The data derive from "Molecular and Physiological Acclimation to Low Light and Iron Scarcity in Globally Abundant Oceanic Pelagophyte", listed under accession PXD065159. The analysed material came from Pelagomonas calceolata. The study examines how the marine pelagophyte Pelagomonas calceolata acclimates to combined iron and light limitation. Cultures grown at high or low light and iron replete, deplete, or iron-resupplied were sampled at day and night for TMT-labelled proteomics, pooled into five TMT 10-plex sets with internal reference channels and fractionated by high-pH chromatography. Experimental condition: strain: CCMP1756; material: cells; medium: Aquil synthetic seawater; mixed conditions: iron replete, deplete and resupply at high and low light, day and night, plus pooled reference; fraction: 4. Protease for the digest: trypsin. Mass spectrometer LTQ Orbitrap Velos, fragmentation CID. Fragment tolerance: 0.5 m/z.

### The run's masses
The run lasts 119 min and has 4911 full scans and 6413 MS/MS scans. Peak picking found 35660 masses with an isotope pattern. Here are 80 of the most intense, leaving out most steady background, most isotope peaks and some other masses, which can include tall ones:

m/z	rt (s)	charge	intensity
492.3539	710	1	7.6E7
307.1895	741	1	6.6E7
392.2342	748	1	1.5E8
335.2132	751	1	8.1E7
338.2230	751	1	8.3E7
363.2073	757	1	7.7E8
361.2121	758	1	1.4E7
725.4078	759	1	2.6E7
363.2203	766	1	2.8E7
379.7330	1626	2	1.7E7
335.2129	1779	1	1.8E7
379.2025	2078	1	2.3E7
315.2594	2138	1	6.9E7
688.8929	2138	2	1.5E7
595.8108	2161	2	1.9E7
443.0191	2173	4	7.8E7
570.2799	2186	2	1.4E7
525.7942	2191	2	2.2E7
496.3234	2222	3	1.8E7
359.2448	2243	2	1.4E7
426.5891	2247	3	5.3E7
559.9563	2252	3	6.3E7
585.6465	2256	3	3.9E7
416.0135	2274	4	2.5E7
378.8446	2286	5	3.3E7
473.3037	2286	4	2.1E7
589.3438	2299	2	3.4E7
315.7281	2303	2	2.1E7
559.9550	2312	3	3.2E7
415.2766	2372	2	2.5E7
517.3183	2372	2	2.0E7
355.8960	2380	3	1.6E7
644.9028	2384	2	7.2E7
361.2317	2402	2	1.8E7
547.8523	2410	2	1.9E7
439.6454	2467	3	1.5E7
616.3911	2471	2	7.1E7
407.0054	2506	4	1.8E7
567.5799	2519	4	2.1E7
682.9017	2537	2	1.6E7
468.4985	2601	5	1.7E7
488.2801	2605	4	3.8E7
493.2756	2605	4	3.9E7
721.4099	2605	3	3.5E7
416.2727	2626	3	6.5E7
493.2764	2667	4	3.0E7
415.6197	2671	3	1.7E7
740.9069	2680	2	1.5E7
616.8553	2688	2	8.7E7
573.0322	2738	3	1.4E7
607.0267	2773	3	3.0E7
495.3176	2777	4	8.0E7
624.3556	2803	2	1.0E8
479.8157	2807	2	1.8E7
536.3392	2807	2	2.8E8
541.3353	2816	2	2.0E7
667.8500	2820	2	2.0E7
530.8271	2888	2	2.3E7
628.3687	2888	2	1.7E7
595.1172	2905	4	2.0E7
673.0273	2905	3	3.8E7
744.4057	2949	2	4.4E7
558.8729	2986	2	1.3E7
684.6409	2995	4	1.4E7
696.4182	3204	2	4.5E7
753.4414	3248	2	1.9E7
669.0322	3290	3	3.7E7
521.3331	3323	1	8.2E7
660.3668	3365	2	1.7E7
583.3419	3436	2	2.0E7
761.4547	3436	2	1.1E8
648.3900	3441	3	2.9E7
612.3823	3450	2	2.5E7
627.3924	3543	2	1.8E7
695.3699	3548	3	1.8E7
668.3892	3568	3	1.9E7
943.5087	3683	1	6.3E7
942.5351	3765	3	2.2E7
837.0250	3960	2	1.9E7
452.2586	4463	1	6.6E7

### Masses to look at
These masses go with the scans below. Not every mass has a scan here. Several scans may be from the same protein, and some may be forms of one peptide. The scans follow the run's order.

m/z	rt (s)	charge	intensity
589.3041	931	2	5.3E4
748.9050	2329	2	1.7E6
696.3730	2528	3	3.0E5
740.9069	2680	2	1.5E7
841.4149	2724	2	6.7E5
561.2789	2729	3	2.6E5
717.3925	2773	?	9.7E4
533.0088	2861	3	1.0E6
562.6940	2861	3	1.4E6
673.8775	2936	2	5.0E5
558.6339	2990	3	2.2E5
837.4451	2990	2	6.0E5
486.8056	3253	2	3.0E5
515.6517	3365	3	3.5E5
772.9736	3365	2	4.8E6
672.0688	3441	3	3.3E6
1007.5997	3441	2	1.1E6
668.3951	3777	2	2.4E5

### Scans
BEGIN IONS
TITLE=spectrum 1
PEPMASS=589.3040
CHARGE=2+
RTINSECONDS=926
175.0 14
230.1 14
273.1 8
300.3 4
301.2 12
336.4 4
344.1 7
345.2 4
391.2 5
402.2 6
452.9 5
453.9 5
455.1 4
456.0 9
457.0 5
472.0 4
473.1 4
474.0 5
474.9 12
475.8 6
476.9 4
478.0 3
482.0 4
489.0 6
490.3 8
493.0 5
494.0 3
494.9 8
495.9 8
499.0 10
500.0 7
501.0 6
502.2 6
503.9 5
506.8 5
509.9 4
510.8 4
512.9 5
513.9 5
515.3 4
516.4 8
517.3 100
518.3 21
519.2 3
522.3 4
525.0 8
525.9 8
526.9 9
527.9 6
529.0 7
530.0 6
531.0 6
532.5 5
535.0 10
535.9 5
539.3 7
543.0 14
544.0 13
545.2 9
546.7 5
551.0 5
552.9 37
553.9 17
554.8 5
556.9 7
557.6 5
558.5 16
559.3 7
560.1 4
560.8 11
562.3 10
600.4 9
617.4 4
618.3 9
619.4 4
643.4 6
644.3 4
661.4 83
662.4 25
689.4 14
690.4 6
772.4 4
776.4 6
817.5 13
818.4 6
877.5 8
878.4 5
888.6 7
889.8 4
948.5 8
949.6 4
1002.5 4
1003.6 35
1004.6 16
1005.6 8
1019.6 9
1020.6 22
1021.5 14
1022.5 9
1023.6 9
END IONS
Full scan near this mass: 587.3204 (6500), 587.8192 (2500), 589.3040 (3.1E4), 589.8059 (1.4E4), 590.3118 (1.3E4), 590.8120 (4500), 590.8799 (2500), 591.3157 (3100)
Peak labels:
y6 661.4
y7 +D 776.4
y8 +T 877.5
b1 +[TMT6plex]-A 301.2
b3 +TD 517.3
b4 +T 618.3
b5 +A 689.4
b6 +Q 817.5
b7 +A 888.6
b8 +D 1003.6
y6-H2O 643.4
b4-H2O 600.4
b3+i 518.3
b4+i 619.4
y6+i 662.4
b5+i 690.4
b6+i 818.4
y8+i 878.4
b8+i 1004.6
Best match: [TMT6plex]-ATDTAQADR, high
Protein: Uncharacterized protein (PECAL_3P10060, A0A8J2SFL8)

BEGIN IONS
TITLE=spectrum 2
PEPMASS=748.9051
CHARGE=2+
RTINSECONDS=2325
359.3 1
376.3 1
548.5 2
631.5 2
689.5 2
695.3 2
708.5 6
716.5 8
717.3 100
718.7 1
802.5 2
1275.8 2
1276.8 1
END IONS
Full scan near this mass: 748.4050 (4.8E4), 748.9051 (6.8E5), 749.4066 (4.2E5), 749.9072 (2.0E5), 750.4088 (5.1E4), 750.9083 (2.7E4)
Peak labels:
y1 +K[TMT6plex] 376.3
y3 +AT 548.5
b4 689.5
b5 +L 802.5
Best match: [TMT6plex]-ESNELM[Oxidation]ATK[TMT6plex], fairly high
Protein: Triosephosphate isomerase (PCAL00307_LOCUS16096, A0A6S8WJ51)

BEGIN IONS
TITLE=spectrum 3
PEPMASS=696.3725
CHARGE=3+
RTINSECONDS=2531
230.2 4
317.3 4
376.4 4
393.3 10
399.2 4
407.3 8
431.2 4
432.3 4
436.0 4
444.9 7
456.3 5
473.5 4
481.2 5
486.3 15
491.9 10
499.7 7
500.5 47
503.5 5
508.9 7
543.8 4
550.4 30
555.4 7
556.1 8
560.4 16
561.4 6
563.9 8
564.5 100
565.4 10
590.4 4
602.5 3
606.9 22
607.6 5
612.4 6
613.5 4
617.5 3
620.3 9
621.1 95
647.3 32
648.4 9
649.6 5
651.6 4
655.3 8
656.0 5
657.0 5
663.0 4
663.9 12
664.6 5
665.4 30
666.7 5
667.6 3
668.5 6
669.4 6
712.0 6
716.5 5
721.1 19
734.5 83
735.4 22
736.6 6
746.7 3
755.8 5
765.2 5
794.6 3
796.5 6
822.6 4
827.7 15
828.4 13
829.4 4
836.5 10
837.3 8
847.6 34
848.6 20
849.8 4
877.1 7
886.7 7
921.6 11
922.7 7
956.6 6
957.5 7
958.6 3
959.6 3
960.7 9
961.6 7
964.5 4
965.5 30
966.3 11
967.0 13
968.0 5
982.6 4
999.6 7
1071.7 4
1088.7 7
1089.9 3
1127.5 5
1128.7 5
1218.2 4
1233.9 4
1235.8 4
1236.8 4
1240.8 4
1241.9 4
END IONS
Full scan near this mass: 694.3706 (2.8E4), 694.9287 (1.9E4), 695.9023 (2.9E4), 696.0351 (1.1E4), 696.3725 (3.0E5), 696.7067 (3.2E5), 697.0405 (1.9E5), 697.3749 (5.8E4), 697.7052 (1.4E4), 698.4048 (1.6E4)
Peak labels:
y6 560.4
y7 +S 647.3
y8 +S 734.5
y9 +L 847.6
y10 +L 960.7
y11 +Q 1088.7
b5²⁺ 407.3
b7 +GE 999.6
b7²⁺ 500.5
b8 +Q 1127.5
b8²⁺ 564.5
b9 +L 1240.8
b9²⁺ 621.1
b11²⁺ +LS 721.1
b14²⁺ +SGS 836.5
b16²⁺ +VA 921.6
y5-NH3 486.3
b14-H2O²⁺ 827.7
y6+i 561.4
y7+i 648.4
y8+i 735.4
y9+i 848.6
y10+i 961.6
y11+i 1089.9
b9+i 1241.9
Best match: [TMT6plex]-SRPNEGEQLLSSGSVAAR, high
Protein: Plastid lipid-associated protein/fibrillin conserved domain-containing protein (PECAL_4P04250, A0A8J2SUE0)

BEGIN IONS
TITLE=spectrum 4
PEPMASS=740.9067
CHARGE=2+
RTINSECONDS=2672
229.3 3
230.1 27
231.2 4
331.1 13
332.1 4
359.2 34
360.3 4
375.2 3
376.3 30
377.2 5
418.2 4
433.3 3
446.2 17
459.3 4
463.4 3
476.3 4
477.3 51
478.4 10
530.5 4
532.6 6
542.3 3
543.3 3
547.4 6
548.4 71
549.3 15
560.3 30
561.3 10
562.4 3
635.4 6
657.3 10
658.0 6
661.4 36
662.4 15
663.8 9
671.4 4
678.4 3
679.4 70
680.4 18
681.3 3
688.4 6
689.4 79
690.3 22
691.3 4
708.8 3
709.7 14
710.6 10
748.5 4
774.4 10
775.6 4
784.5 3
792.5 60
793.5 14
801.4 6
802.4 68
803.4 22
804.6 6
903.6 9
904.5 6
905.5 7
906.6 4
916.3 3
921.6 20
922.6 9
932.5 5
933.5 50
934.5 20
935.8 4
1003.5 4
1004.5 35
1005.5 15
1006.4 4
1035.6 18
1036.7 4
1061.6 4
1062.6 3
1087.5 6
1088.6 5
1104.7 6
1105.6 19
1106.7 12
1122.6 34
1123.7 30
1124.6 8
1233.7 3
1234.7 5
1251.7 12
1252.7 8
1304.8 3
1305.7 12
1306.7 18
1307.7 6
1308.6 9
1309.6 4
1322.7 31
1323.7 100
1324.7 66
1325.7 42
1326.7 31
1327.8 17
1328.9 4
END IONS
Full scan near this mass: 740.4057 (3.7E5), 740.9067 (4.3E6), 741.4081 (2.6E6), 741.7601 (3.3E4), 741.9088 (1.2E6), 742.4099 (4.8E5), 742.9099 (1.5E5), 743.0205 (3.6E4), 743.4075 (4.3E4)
Against scan 2, this peptide measures about 16.00 Da lighter. The peaks in common include scan 2's b4, b5, y1 and y3.
Peak labels:
y1 +K[TMT6plex] 376.3
y2 +T 477.3
y3 +A 548.4
y4 +M 679.4
y5 +L 792.5
y6 +E 921.6
y7 +N 1035.6
y8 +S 1122.6
b1 +[TMT6plex]-E 359.2
b2 +S 446.2
b3 +N 560.3
b4 +E 689.4
b5 +L 802.4
b6 +M 933.5
b7 +A 1004.5
y2-H2O 459.3
y6-H2O 903.6
y8-H2O 1104.7
b3-H2O 542.3
b3-NH3 543.3
b4-H2O 671.4
b8-H2O 1087.5
a2 418.2
a1 or y4-H2O²⁺ 331.1
y5-H2O or a5 774.4
b8 or y8-NH3 1105.6
b1+i 360.3
y1+i 377.2
y2+i 478.4
y3+i 549.3
b3+i 561.3
y4+i 680.4
b4+i 690.3
y5+i 793.5
b5+i 803.4
y6+i 922.6
b6+i 934.5
b7+i 1005.5
y7+i 1036.7
y8+i 1123.7
Best match: [TMT6plex]-ESNELMATK[TMT6plex], high
Protein: Triosephosphate isomerase (PCAL00307_LOCUS16096, A0A6S8WJ51)

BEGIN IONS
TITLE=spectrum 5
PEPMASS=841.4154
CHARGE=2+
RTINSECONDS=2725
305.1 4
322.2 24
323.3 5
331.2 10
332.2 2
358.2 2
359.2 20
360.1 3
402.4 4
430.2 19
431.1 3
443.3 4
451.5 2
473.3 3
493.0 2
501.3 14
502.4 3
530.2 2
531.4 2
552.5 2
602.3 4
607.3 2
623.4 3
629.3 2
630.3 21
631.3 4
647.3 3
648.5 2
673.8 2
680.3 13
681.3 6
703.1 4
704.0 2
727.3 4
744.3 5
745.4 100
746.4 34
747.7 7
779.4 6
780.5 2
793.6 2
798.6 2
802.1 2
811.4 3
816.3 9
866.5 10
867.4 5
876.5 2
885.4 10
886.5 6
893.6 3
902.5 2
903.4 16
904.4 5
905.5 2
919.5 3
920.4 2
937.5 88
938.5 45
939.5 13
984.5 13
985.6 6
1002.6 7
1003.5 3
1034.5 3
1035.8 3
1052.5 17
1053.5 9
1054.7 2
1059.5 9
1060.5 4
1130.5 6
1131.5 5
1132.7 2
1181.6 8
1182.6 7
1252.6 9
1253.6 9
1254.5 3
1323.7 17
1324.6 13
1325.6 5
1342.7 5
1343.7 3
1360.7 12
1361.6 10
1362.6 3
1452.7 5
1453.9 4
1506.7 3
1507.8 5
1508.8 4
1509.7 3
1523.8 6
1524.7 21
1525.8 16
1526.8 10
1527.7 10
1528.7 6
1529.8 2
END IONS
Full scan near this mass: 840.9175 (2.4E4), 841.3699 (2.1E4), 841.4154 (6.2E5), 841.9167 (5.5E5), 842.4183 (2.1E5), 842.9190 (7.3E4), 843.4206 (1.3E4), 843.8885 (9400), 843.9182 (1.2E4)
Peak labels:
y2 +FR 322.2
y5 +ATE 623.4
y6 +G 680.3
y7 +V 779.4
y8 +S 866.5
y9 +A 937.5
y10 +D 1052.5
y11 +E 1181.6
y12 +A 1252.6
y13 +A 1323.7
b1 +[TMT6plex]-E 359.2
b2 +A 430.2
b3 +A 501.3
b4 +E 630.3
b5 +D 745.4
b6 +A 816.3
b7 +S 903.4
b8 +V 1002.6
b9 +G 1059.5
b10 +A 1130.5
b12 +TE 1360.7
b13 +F 1507.8
y2-NH3 305.1
y9-H2O 919.5
y10-H2O 1034.5
b5-H2O 727.3
b6-H2O 798.6
b7-H2O 885.4
b8-H2O 984.5
b12-H2O 1342.7
a1 331.2
a2 402.4
a3 473.3
a4 602.3
b1+i 360.1
b2+i 431.1
b3+i 502.4
b4+i 631.3
y6+i 681.3
b5+i 746.4
y7+i 780.5
y8+i 867.4
b7-H2O+i 886.5
b7+i 904.4
y9+i 938.5
b8-H2O+i 985.6
b8+i 1003.5
y10+i 1053.5
b9+i 1060.5
b10+i 1131.5
y11+i 1182.6
y12+i 1253.6
y13+i 1324.6
b12-H2O+i 1343.7
b12+i 1361.6
b13+i 1508.8
Best match: [TMT6plex]-EAAEDASVGATEFR, high
Protein: Large ribosomal subunit protein uL15/eL18 domain-containing protein (PCAL00307_LOCUS11067, A0A7S3ZVT1)

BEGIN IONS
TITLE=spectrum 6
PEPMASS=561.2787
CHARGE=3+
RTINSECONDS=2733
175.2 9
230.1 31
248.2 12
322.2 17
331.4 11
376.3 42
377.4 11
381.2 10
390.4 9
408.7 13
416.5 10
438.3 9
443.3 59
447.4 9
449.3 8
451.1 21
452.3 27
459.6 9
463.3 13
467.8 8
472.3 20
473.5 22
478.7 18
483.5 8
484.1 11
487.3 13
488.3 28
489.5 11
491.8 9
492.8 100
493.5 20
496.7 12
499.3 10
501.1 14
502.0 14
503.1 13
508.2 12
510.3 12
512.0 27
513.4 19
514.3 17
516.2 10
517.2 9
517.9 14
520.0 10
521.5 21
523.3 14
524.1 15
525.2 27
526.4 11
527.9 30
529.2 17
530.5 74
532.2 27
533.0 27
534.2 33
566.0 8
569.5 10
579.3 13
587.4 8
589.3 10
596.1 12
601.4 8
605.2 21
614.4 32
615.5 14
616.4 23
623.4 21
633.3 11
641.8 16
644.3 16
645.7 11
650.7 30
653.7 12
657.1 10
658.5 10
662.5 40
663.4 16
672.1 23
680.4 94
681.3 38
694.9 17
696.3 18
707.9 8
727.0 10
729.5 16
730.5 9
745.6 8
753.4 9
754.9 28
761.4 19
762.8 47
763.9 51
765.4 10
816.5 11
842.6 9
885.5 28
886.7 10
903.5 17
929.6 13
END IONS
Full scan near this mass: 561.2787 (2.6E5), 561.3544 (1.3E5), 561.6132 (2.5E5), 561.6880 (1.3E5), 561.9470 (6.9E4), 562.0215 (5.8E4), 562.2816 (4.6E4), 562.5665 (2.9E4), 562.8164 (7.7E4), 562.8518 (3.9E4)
The same neutral mass as scan 5, at another charge and at about the same time. The peaks in common include scan 5's b3, b6, b7, y2, y5 and y6.
Peak labels:
y1 +R 175.2
y2 +F 322.2
y3 +E 451.1
y5 +AT 623.4
y6 +G 680.4
y7²⁺ +V 390.4
y13²⁺ 662.5
b3 +[TMT6plex]-EAA 501.1
b6 +EDA 816.5
b7 +S 903.5
b7²⁺ 452.3
b9²⁺ +VG 530.5
b10²⁺ +A 566.0
b11²⁺ +T 616.4
b7-H2O²⁺ 443.3
b8-H2O²⁺ 492.8
y6+i 681.3
Best match: [TMT6plex]-EAAEDASVGATEFR, high
Protein: Large ribosomal subunit protein uL15/eL18 domain-containing protein (PCAL00307_LOCUS11067, A0A7S3ZVT1)

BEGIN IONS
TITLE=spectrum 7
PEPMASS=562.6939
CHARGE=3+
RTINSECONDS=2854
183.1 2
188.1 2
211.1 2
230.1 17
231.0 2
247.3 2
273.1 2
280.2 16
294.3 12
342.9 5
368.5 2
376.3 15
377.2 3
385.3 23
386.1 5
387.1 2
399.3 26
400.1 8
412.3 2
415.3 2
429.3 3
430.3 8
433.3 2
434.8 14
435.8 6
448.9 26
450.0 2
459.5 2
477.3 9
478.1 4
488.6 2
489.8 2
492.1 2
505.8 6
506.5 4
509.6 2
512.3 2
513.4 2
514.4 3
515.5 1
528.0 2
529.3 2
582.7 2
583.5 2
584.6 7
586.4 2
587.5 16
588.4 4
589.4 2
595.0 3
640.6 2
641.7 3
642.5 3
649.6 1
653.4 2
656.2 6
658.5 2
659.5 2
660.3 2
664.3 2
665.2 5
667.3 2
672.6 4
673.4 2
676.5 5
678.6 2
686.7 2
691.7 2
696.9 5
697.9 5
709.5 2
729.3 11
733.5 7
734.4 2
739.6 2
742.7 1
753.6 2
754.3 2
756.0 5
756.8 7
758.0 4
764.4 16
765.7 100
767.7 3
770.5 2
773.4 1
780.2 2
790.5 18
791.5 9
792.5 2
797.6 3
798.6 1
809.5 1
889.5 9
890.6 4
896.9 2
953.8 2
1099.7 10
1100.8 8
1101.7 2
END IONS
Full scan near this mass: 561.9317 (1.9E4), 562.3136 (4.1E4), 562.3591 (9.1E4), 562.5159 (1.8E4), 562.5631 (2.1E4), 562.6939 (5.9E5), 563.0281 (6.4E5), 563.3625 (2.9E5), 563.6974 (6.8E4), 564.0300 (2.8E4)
Peak labels:
y1 +K[TMT6plex] 376.3
y3 +NW 676.5
y4 +G 733.5
y5 +G 790.5
y6 +V 889.5
y8 +PI 1099.7
b1 +[TMT6plex]-K[TMT6plex] 587.5
b1²⁺ 294.3
b2²⁺ +P 342.9
b3 +I 797.6
b3²⁺ 399.3
b4²⁺ +V 448.9
b5²⁺ +G 477.3
b6²⁺ +G 505.8
y3-NH3 659.5
y1+i 377.2
b1+i 588.4
y4+i 734.4
y5+i 791.5
b3+i 798.6
y6+i 890.6
y8+i 1100.8
Best match: [TMT6plex]-K[TMT6plex]PIVGGNWK[TMT6plex], high
Protein: Triosephosphate isomerase (PCAL00307_LOCUS16096, A0A6S8WJ51)

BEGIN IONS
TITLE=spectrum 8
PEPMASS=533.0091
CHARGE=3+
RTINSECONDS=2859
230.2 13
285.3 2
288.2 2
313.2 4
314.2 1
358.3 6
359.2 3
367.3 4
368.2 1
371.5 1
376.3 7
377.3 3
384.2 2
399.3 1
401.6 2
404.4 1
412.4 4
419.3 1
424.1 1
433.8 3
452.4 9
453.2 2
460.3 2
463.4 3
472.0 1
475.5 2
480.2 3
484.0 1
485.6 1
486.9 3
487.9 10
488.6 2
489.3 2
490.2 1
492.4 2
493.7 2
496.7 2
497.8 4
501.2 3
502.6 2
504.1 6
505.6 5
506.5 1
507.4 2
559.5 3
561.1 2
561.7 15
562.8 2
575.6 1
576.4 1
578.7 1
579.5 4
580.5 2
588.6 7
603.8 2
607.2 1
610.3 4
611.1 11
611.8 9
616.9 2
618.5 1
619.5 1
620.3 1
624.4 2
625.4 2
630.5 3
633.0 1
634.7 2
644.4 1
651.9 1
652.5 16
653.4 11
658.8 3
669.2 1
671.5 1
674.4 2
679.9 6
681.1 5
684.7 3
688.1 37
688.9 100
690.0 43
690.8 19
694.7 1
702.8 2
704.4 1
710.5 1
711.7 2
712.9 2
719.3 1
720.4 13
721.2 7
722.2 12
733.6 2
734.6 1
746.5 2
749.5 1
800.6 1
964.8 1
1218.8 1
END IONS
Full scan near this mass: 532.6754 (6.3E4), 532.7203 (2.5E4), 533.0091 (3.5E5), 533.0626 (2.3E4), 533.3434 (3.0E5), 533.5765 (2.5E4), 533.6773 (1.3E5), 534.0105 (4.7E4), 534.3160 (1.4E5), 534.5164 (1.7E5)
Peak labels:
y4²⁺ 452.4
y5²⁺ +A 487.9
y6²⁺ +F 561.7
y7²⁺ +V 611.1
b7²⁺ 611.8
y1-H2O 358.3
Best match: [TMT6plex]-M[Oxidation]VFAGIK[TMT6plex]K[TMT6plex], fairly high
Protein: Cytochrome c domain-containing protein (PCAL00307_LOCUS8803, A0A7S4E6D0)

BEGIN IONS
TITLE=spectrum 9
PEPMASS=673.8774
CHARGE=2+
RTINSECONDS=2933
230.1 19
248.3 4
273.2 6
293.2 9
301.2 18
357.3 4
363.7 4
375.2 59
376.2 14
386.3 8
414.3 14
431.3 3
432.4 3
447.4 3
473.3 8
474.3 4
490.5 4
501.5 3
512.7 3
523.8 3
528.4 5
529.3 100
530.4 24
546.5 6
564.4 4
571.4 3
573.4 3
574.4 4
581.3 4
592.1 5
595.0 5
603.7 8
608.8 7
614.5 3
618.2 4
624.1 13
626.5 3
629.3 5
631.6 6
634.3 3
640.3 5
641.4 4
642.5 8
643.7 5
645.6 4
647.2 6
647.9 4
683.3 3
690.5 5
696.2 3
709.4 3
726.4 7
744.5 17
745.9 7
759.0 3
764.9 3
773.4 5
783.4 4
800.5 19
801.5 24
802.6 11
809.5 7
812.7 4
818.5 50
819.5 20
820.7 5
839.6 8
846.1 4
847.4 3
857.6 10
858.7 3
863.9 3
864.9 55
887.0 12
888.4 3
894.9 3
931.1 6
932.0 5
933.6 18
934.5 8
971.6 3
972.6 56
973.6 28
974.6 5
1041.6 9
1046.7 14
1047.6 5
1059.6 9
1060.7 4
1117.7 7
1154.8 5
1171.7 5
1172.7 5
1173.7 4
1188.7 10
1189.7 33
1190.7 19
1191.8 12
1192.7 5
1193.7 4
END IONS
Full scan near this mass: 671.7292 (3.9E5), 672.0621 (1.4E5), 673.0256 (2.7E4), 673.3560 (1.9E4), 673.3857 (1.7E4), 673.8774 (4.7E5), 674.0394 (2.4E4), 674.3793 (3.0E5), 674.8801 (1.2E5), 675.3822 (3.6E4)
Peak labels:
y3 +SIR 375.2
y6 +SID 690.5
y7 +Q 818.5
y8 +D 933.6
y9 +I 1046.7
b1 +[TMT6plex]-A 301.2
b2 +I 414.3
b3 +D 529.3
b5 +QS 744.5
b6 +I 857.6
b7 +D 972.6
b8 +S 1059.6
b9 +I 1172.7
y3-H2O 357.3
y5-H2O²⁺ 293.2
y7-H2O 800.5
y7-NH3 801.5
b5-H2O 726.4
b6-H2O 839.6
b8-H2O 1041.6
b9-H2O 1154.8
a1 273.2
a2 386.3
a4 629.3
y3+i 376.2
b3+i 530.4
y7-NH3+i 802.6
y7+i 819.5
b6+i 858.7
y8+i 934.5
b7+i 973.6
y9+i 1047.6
b8+i 1060.7
b9+i 1173.7
Best match: [TMT6plex]-AIDQSIDSIR, high
Protein: Uncharacterized protein (PECAL_5P03860, A0A8J2SMF3)

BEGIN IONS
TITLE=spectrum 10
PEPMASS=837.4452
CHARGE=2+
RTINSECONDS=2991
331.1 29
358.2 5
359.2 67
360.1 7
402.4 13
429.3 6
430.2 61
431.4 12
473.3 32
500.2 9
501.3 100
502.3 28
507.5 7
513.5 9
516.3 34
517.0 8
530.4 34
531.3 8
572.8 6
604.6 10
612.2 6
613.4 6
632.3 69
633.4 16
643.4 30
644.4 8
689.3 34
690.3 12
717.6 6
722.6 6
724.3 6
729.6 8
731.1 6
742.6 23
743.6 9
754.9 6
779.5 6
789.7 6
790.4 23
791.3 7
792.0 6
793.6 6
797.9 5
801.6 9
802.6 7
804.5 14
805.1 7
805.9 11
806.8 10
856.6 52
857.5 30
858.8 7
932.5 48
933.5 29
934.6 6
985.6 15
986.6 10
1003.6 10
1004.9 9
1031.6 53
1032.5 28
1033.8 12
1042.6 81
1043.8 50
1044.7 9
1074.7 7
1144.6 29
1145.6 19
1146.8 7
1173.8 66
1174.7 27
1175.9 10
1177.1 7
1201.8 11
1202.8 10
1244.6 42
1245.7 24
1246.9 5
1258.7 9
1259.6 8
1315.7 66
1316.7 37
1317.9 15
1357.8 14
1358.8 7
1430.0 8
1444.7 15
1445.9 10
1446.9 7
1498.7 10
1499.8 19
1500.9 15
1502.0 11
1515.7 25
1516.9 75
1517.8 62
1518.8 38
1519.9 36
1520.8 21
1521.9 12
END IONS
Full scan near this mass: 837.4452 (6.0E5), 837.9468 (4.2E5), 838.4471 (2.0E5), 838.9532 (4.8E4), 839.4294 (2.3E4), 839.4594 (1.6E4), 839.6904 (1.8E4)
Peak labels:
y6 530.4
y7 +I 643.4
y8 +V 742.6
y9 +N 856.6
y10 +E 985.6
y11 +G 1042.6
y12 +M 1173.8
y13 +A 1244.6
y14 +A 1315.7
b1 +[TMT6plex]-E 359.2
b2 +A 430.2
b3 +A 501.3
b4 +M 632.3
b5 +G 689.3
b7 +EN 932.5
b8 +V 1031.6
b9 +I 1144.6
b11 +GG 1258.7
b12 +V 1357.8
b14 +AA 1499.8
a1 331.1
a6 790.4
y5 or a3 473.3
b1+i 360.1
b2+i 431.4
b3+i 502.3
y6+i 531.3
b4+i 633.4
y7+i 644.4
b5+i 690.3
y8+i 743.6
y9+i 857.5
b7+i 933.5
y10+i 986.6
b8+i 1032.5
y11+i 1043.8
b9+i 1145.6
y12+i 1174.7
y13+i 1245.7
b11+i 1259.6
y14+i 1316.7
b12+i 1358.8
b14+i 1500.9
Best match: [TMT6plex]-EAAMGENVIGGVAAR, high
Protein: Uncharacterized protein (PECAL_4P06960, A0A8J2WYG4)

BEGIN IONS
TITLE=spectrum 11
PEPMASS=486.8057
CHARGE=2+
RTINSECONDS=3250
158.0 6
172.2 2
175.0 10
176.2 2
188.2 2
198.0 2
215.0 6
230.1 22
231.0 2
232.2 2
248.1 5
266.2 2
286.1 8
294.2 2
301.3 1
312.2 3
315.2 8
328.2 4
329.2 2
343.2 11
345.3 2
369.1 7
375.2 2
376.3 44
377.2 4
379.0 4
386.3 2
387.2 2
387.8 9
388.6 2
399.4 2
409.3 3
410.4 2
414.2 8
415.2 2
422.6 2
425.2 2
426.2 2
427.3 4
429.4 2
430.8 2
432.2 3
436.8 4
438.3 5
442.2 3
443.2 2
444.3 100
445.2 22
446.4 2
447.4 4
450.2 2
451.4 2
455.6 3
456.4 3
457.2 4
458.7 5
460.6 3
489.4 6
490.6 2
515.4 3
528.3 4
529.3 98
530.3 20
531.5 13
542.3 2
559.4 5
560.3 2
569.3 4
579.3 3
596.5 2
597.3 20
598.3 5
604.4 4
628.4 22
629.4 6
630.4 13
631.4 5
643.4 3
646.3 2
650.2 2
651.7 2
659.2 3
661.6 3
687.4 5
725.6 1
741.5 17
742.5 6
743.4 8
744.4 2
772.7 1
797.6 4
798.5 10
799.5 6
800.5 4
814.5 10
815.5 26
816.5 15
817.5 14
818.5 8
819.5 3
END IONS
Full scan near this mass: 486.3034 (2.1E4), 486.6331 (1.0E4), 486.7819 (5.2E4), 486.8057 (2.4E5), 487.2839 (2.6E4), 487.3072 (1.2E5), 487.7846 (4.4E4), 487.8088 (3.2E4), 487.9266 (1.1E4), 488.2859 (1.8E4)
Peak labels:
y1 +R 175.0
y4 +VLG 444.3
y5 +D 559.4
y6 +A 630.4
b1 +[TMT6plex]-L 343.2
b2 +A 414.2
b3 +D 529.3
b4 +V 628.4
b5 +L 741.5
b6 +G 798.5
a2 386.3
b2+i 415.2
y4+i 445.2
b3+i 530.3
y5+i 560.3
b4+i 629.4
y6+i 631.4
b5+i 742.5
b6+i 799.5
Best match: [TMT6plex]-LADVLGR, high
Protein: Vesicle-fusing ATPase (PECAL_3P27190, A0A8J2WLC2)

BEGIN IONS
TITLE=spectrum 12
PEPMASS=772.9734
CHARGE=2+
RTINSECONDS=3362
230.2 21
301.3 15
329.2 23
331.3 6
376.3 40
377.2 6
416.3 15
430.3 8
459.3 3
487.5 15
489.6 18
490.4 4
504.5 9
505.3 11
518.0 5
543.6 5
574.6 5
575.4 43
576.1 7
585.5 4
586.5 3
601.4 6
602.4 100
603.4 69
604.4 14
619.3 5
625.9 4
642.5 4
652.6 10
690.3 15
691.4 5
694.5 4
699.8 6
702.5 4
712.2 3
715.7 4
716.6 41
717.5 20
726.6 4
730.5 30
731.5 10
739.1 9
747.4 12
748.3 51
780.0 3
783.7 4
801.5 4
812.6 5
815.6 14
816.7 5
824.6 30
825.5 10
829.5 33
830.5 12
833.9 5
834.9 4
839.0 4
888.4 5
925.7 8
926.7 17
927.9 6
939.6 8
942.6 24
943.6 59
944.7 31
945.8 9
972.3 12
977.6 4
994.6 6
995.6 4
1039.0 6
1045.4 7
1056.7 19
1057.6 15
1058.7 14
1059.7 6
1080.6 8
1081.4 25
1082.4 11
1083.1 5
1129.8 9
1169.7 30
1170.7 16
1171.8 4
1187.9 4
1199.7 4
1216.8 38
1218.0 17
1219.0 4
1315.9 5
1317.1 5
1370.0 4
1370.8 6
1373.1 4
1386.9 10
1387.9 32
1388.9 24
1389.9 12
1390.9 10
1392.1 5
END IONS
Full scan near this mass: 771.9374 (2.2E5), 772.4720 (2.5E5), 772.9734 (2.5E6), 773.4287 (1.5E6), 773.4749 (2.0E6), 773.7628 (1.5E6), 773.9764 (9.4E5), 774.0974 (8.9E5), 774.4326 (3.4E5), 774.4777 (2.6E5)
Peak labels:
y1 +K[TMT6plex] 376.3
y2 +I 489.6
y4 +LN 716.6
y5 +V 815.6
y6 +Q 943.6
y7 +D 1058.7
y8 +A 1129.8
y9 +S 1216.8
b1 +[TMT6plex]-V 329.2
b2 +S 416.3
b3 +A 487.5
b4 +D 602.4
b5 +Q 730.5
b6 +V 829.5
b7 +L 942.6
b8 +N 1056.7
b9 +I 1169.7
y6-NH3 926.7
y9-NH3 1199.7
a1 301.3
a3 459.3
a5 702.5
a6 801.5
y1+i 377.2
y4+i 717.5
b5+i 731.5
y5+i 816.7
b6+i 830.5
y6+i 944.7
b8+i 1057.6
y7+i 1059.7
b9+i 1170.7
Best match: [TMT6plex]-VSADQVLNIK[TMT6plex], high
Protein: CobW C-terminal domain-containing protein (PECAL_5P14790, A0A8J2SR81)

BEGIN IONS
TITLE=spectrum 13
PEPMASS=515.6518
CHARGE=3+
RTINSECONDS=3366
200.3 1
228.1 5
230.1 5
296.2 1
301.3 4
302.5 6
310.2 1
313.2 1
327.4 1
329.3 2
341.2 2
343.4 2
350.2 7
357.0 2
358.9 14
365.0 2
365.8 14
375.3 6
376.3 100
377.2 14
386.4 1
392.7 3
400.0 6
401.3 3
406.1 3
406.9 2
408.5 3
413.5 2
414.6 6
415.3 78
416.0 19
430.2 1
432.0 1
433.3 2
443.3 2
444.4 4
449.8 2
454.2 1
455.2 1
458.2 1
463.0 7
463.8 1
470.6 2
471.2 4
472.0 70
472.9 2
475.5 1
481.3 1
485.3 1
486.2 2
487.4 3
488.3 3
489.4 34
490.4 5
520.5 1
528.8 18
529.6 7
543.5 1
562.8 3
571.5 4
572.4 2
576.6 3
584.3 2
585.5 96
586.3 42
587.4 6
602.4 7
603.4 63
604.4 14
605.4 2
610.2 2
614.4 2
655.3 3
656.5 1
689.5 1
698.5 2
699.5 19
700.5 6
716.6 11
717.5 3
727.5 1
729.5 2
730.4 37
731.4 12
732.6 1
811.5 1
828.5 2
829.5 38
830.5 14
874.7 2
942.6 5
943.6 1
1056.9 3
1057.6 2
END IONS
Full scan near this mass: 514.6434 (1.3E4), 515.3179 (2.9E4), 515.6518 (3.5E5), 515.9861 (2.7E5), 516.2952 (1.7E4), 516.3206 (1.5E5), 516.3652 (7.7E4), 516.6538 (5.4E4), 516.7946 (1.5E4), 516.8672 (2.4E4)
Same neutral mass as scan 12, at another charge and at about the same time. Recurring here: that scan's b3, b4, b5, b6, b7, y1, y2 and y4.
Peak labels:
y1 +K[TMT6plex] 376.3
y2 +I 489.4
y3 +N 603.4
y4 +L 716.6
y4²⁺ 358.9
y5²⁺ +V 408.5
b3 +[TMT6plex]-VSA 487.4
b4 +D 602.4
b5 +Q 730.4
b5²⁺ 365.8
b6 +V 829.5
b6²⁺ 415.3
b7 +L 942.6
b7²⁺ 472.0
b8²⁺ +N 528.8
y4-NH3 699.5
b4-H2O 584.3
a1 301.3
b9²⁺ or y3-H2O 585.5
y1+i 377.2
y2+i 490.4
y3+i 604.4
y4-NH3+i 700.5
y4+i 717.5
b5+i 731.4
b6+i 830.5
Best match: [TMT6plex]-VSADQVLNIK[TMT6plex], high
Protein: CobW C-terminal domain-containing protein (PECAL_5P14790, A0A8J2SR81)

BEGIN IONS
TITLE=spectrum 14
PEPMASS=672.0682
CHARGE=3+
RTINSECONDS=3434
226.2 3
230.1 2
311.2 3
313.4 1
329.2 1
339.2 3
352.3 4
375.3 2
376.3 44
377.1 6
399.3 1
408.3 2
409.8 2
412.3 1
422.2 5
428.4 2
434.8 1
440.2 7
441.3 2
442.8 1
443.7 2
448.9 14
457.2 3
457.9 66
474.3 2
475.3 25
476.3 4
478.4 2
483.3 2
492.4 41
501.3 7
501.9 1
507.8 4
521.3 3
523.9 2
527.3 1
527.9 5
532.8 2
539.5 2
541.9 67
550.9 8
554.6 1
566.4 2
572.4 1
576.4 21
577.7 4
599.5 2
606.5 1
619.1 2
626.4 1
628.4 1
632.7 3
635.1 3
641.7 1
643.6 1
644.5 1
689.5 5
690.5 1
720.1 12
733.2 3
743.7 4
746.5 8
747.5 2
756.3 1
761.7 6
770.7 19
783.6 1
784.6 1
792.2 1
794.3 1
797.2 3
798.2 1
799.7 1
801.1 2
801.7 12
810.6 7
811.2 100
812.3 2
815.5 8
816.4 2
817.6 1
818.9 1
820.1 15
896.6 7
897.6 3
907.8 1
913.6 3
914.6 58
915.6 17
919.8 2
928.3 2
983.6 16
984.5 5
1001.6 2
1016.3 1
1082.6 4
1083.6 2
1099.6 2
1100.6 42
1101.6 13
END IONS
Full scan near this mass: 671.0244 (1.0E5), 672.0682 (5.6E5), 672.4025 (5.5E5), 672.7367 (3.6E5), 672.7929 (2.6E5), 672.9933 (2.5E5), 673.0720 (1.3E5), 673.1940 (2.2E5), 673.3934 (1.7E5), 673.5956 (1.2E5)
Peak labels:
y1 +K[TMT6plex] 376.3
y2 +V 475.3
y3 +T 576.4
y4 +L 689.5
y5 +G 746.5
y7 +PA 914.6
b7 815.5
b8²⁺ +V 457.9
b9²⁺ +S 501.3
b11²⁺ +VP 599.5
b14²⁺ +AGL 720.1
b15²⁺ +T 770.7
b16²⁺ +V 820.1
b8-H2O²⁺ 448.9
b9-H2O 983.6
b9-H2O²⁺ 492.4
b16-H2O²⁺ 811.2
b10-H2O²⁺ or y9-H2O²⁺ 541.9
b10²⁺ or y9²⁺ 550.9
b10 or y9 1100.6
y1+i 377.1
y2+i 476.3
y4+i 690.5
y5+i 747.5
b7+i 816.4
y7+i 915.6
b9-H2O+i 984.5
Best match: [TMT6plex]-VVGSAGDVSVPAGLTVK[TMT6plex], high
Protein: Large ribosomal subunit protein uL15/eL18 domain-containing protein (PCAL00307_LOCUS11067, A0A7S3ZVT1)

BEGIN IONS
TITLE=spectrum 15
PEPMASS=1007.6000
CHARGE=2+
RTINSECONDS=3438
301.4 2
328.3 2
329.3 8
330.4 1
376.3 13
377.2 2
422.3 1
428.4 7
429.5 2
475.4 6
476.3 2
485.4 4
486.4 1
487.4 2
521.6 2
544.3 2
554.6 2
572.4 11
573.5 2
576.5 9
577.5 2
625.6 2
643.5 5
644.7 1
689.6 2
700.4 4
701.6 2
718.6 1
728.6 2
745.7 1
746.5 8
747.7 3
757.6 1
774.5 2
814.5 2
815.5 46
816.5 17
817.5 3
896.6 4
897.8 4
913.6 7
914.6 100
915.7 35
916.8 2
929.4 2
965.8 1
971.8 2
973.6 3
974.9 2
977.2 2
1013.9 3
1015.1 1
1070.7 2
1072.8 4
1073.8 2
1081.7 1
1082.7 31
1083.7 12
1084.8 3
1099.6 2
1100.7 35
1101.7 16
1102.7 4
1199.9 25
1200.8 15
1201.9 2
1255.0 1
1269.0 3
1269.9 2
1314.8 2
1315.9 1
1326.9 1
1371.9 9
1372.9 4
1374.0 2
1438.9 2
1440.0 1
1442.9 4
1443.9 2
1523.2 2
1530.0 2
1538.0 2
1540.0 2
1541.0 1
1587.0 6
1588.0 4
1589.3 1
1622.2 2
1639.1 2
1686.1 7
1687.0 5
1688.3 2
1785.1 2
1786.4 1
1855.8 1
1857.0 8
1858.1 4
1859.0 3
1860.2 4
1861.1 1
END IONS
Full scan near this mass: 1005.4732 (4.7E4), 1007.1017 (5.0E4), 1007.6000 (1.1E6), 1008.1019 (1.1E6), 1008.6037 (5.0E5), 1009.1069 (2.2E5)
Same neutral mass as scan 14, in a different charge state and at about the same time. The peaks in common include scan 14's b7, y1, y2, y3, y4 and y5.
Peak labels:
y1 +K[TMT6plex] 376.3
y2 +V 475.4
y3 +T 576.5
y4 +L 689.6
y5 +G 746.5
y10 1199.9
y11 +D 1314.8
y12 +G 1371.9
y13 +A 1442.9
y14 +S 1530.0
y15 +G 1587.0
y16 +V 1686.1
b1 +[TMT6plex]-V 329.3
b2 +V 428.4
b3 +G 485.4
b4 +S 572.4
b5 +A 643.5
b6 +G 700.4
b7 +D 815.5
b14 1438.9
b16 +TV 1639.1
b10-H2O 1082.7
a9 973.6
y7 or b8 914.6
y9 or b10 1100.7
y1+i 377.2
b2+i 429.5
y2+i 476.3
b3+i 486.4
b4+i 573.5
y3+i 577.5
b5+i 644.7
b6+i 701.6
b7+i 816.5
b10-H2O+i 1083.7
y10+i 1200.8
y11+i 1315.9
y12+i 1372.9
b14+i 1440.0
y13+i 1443.9
y15+i 1588.0
y16+i 1687.0
Best match: [TMT6plex]-VVGSAGDVSVPAGLTVK[TMT6plex], high
Protein: Large ribosomal subunit protein uL15/eL18 domain-containing protein (PCAL00307_LOCUS11067, A0A7S3ZVT1)

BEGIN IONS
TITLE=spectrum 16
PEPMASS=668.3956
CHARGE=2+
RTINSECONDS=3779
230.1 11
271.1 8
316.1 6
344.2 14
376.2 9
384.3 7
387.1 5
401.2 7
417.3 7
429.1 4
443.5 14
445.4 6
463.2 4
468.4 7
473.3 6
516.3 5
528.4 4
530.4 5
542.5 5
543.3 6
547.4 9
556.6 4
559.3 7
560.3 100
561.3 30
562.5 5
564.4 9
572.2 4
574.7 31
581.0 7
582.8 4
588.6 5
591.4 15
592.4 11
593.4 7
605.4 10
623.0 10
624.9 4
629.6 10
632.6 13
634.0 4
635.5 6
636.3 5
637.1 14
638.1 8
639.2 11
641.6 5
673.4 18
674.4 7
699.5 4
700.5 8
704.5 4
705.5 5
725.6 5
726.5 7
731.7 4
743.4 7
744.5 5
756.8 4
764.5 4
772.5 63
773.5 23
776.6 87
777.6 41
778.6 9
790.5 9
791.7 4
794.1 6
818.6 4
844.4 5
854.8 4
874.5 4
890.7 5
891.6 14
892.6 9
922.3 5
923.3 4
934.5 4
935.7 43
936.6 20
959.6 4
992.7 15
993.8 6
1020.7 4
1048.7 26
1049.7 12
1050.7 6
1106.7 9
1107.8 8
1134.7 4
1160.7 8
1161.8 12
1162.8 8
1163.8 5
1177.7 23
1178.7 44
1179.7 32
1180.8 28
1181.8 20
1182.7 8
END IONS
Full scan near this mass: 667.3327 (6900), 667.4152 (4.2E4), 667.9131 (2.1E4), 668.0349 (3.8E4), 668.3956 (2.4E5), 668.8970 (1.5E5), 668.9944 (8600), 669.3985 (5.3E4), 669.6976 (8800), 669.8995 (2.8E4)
Peak labels:
y3 +LLR 401.2
y4 +Y 564.4
y6 +LV 776.6
y7 +D 891.6
y8 +T 992.7
b1 +[TMT6plex]-N 344.2
b2 +T 445.4
b3 +D 560.3
b4 +L 673.4
b5 +V 772.5
b6 +Y 935.7
b7 +L 1048.7
b8 +L 1161.8
y3-NH3 384.3
y4-NH3 547.4
y7-NH3 874.5
b3-NH3 543.3
a2 417.3
a7 1020.7
b3+i 561.3
b4+i 674.4
b5+i 773.5
y6+i 777.6
y7+i 892.6
b6+i 936.6
y8+i 993.8
b7+i 1049.7
b8+i 1162.8
Best match: [TMT6plex]-NTDLVYLLR, high
Protein: Uncharacterized protein (PECAL_4P06960, A0A8J2WYG4)

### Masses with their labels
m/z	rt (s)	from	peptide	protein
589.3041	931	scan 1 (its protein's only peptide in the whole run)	[TMT6plex]-ATDTAQADR	Uncharacterized protein (A0A8J2SFL8) (rests on one peptide)
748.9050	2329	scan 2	[TMT6plex]-ESNELM[Oxidation]ATK[TMT6plex]	Triosephosphate isomerase (A0A6S8WJ51)
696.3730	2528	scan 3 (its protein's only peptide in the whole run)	[TMT6plex]-SRPNEGEQLLSSGSVAAR	Plastid lipid-associated protein/fibrillin conserved domain-containing protein (A0A8J2SUE0) (rests on one peptide)
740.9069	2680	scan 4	[TMT6plex]-ESNELMATK[TMT6plex]	Triosephosphate isomerase (A0A6S8WJ51)
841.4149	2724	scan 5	[TMT6plex]-EAAEDASVGATEFR	Large ribosomal subunit protein uL15/eL18 domain-containing protein (A0A7S3ZVT1)
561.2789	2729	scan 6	[TMT6plex]-EAAEDASVGATEFR	Large ribosomal subunit protein uL15/eL18 domain-containing protein (A0A7S3ZVT1)
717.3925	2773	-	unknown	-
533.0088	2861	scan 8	[TMT6plex]-M[Oxidation]VFAGIK[TMT6plex]K[TMT6plex]	Cytochrome c domain-containing protein (A0A7S4E6D0)
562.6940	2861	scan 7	[TMT6plex]-K[TMT6plex]PIVGGNWK[TMT6plex]	Triosephosphate isomerase (A0A6S8WJ51)
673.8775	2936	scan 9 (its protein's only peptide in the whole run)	[TMT6plex]-AIDQSIDSIR	Uncharacterized protein (A0A8J2SMF3) (rests on one peptide)
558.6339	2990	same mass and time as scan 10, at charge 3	[TMT6plex]-EAAMGENVIGGVAAR	Uncharacterized protein (A0A8J2WYG4)
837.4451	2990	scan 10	[TMT6plex]-EAAMGENVIGGVAAR	Uncharacterized protein (A0A8J2WYG4)
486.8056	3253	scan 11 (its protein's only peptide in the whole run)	[TMT6plex]-LADVLGR	Vesicle-fusing ATPase (A0A8J2WLC2) (rests on one peptide)
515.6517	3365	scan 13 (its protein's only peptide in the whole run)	[TMT6plex]-VSADQVLNIK[TMT6plex]	CobW C-terminal domain-containing protein (A0A8J2SR81) (rests on one peptide)
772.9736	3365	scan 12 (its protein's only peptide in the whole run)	[TMT6plex]-VSADQVLNIK[TMT6plex]	CobW C-terminal domain-containing protein (A0A8J2SR81) (rests on one peptide)
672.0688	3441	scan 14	[TMT6plex]-VVGSAGDVSVPAGLTVK[TMT6plex]	Large ribosomal subunit protein uL15/eL18 domain-containing protein (A0A7S3ZVT1)
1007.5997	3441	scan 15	[TMT6plex]-VVGSAGDVSVPAGLTVK[TMT6plex]	Large ribosomal subunit protein uL15/eL18 domain-containing protein (A0A7S3ZVT1)
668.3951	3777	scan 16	[TMT6plex]-NTDLVYLLR	Uncharacterized protein (A0A8J2WYG4)

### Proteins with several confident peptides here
- Scans 2, 4 and 7: 2 peptides of Triosephosphate isomerase (PCAL00307_LOCUS16096, A0A6S8WJ51). These scans cover residues 25-33 and 131-139 of its 283 residues.
- Scans 5, 6, 14 and 15: 2 peptides of Large ribosomal subunit protein uL15/eL18 domain-containing protein (PCAL00307_LOCUS11067, A0A7S3ZVT1). These scans cover residues 46-59 and 173-189 of its 221 residues.
- Scans 10 and 16: 2 peptides of Uncharacterized protein (PECAL_4P06960, A0A8J2WYG4). These scans cover residues 131-145 and 257-265 of its 469 residues.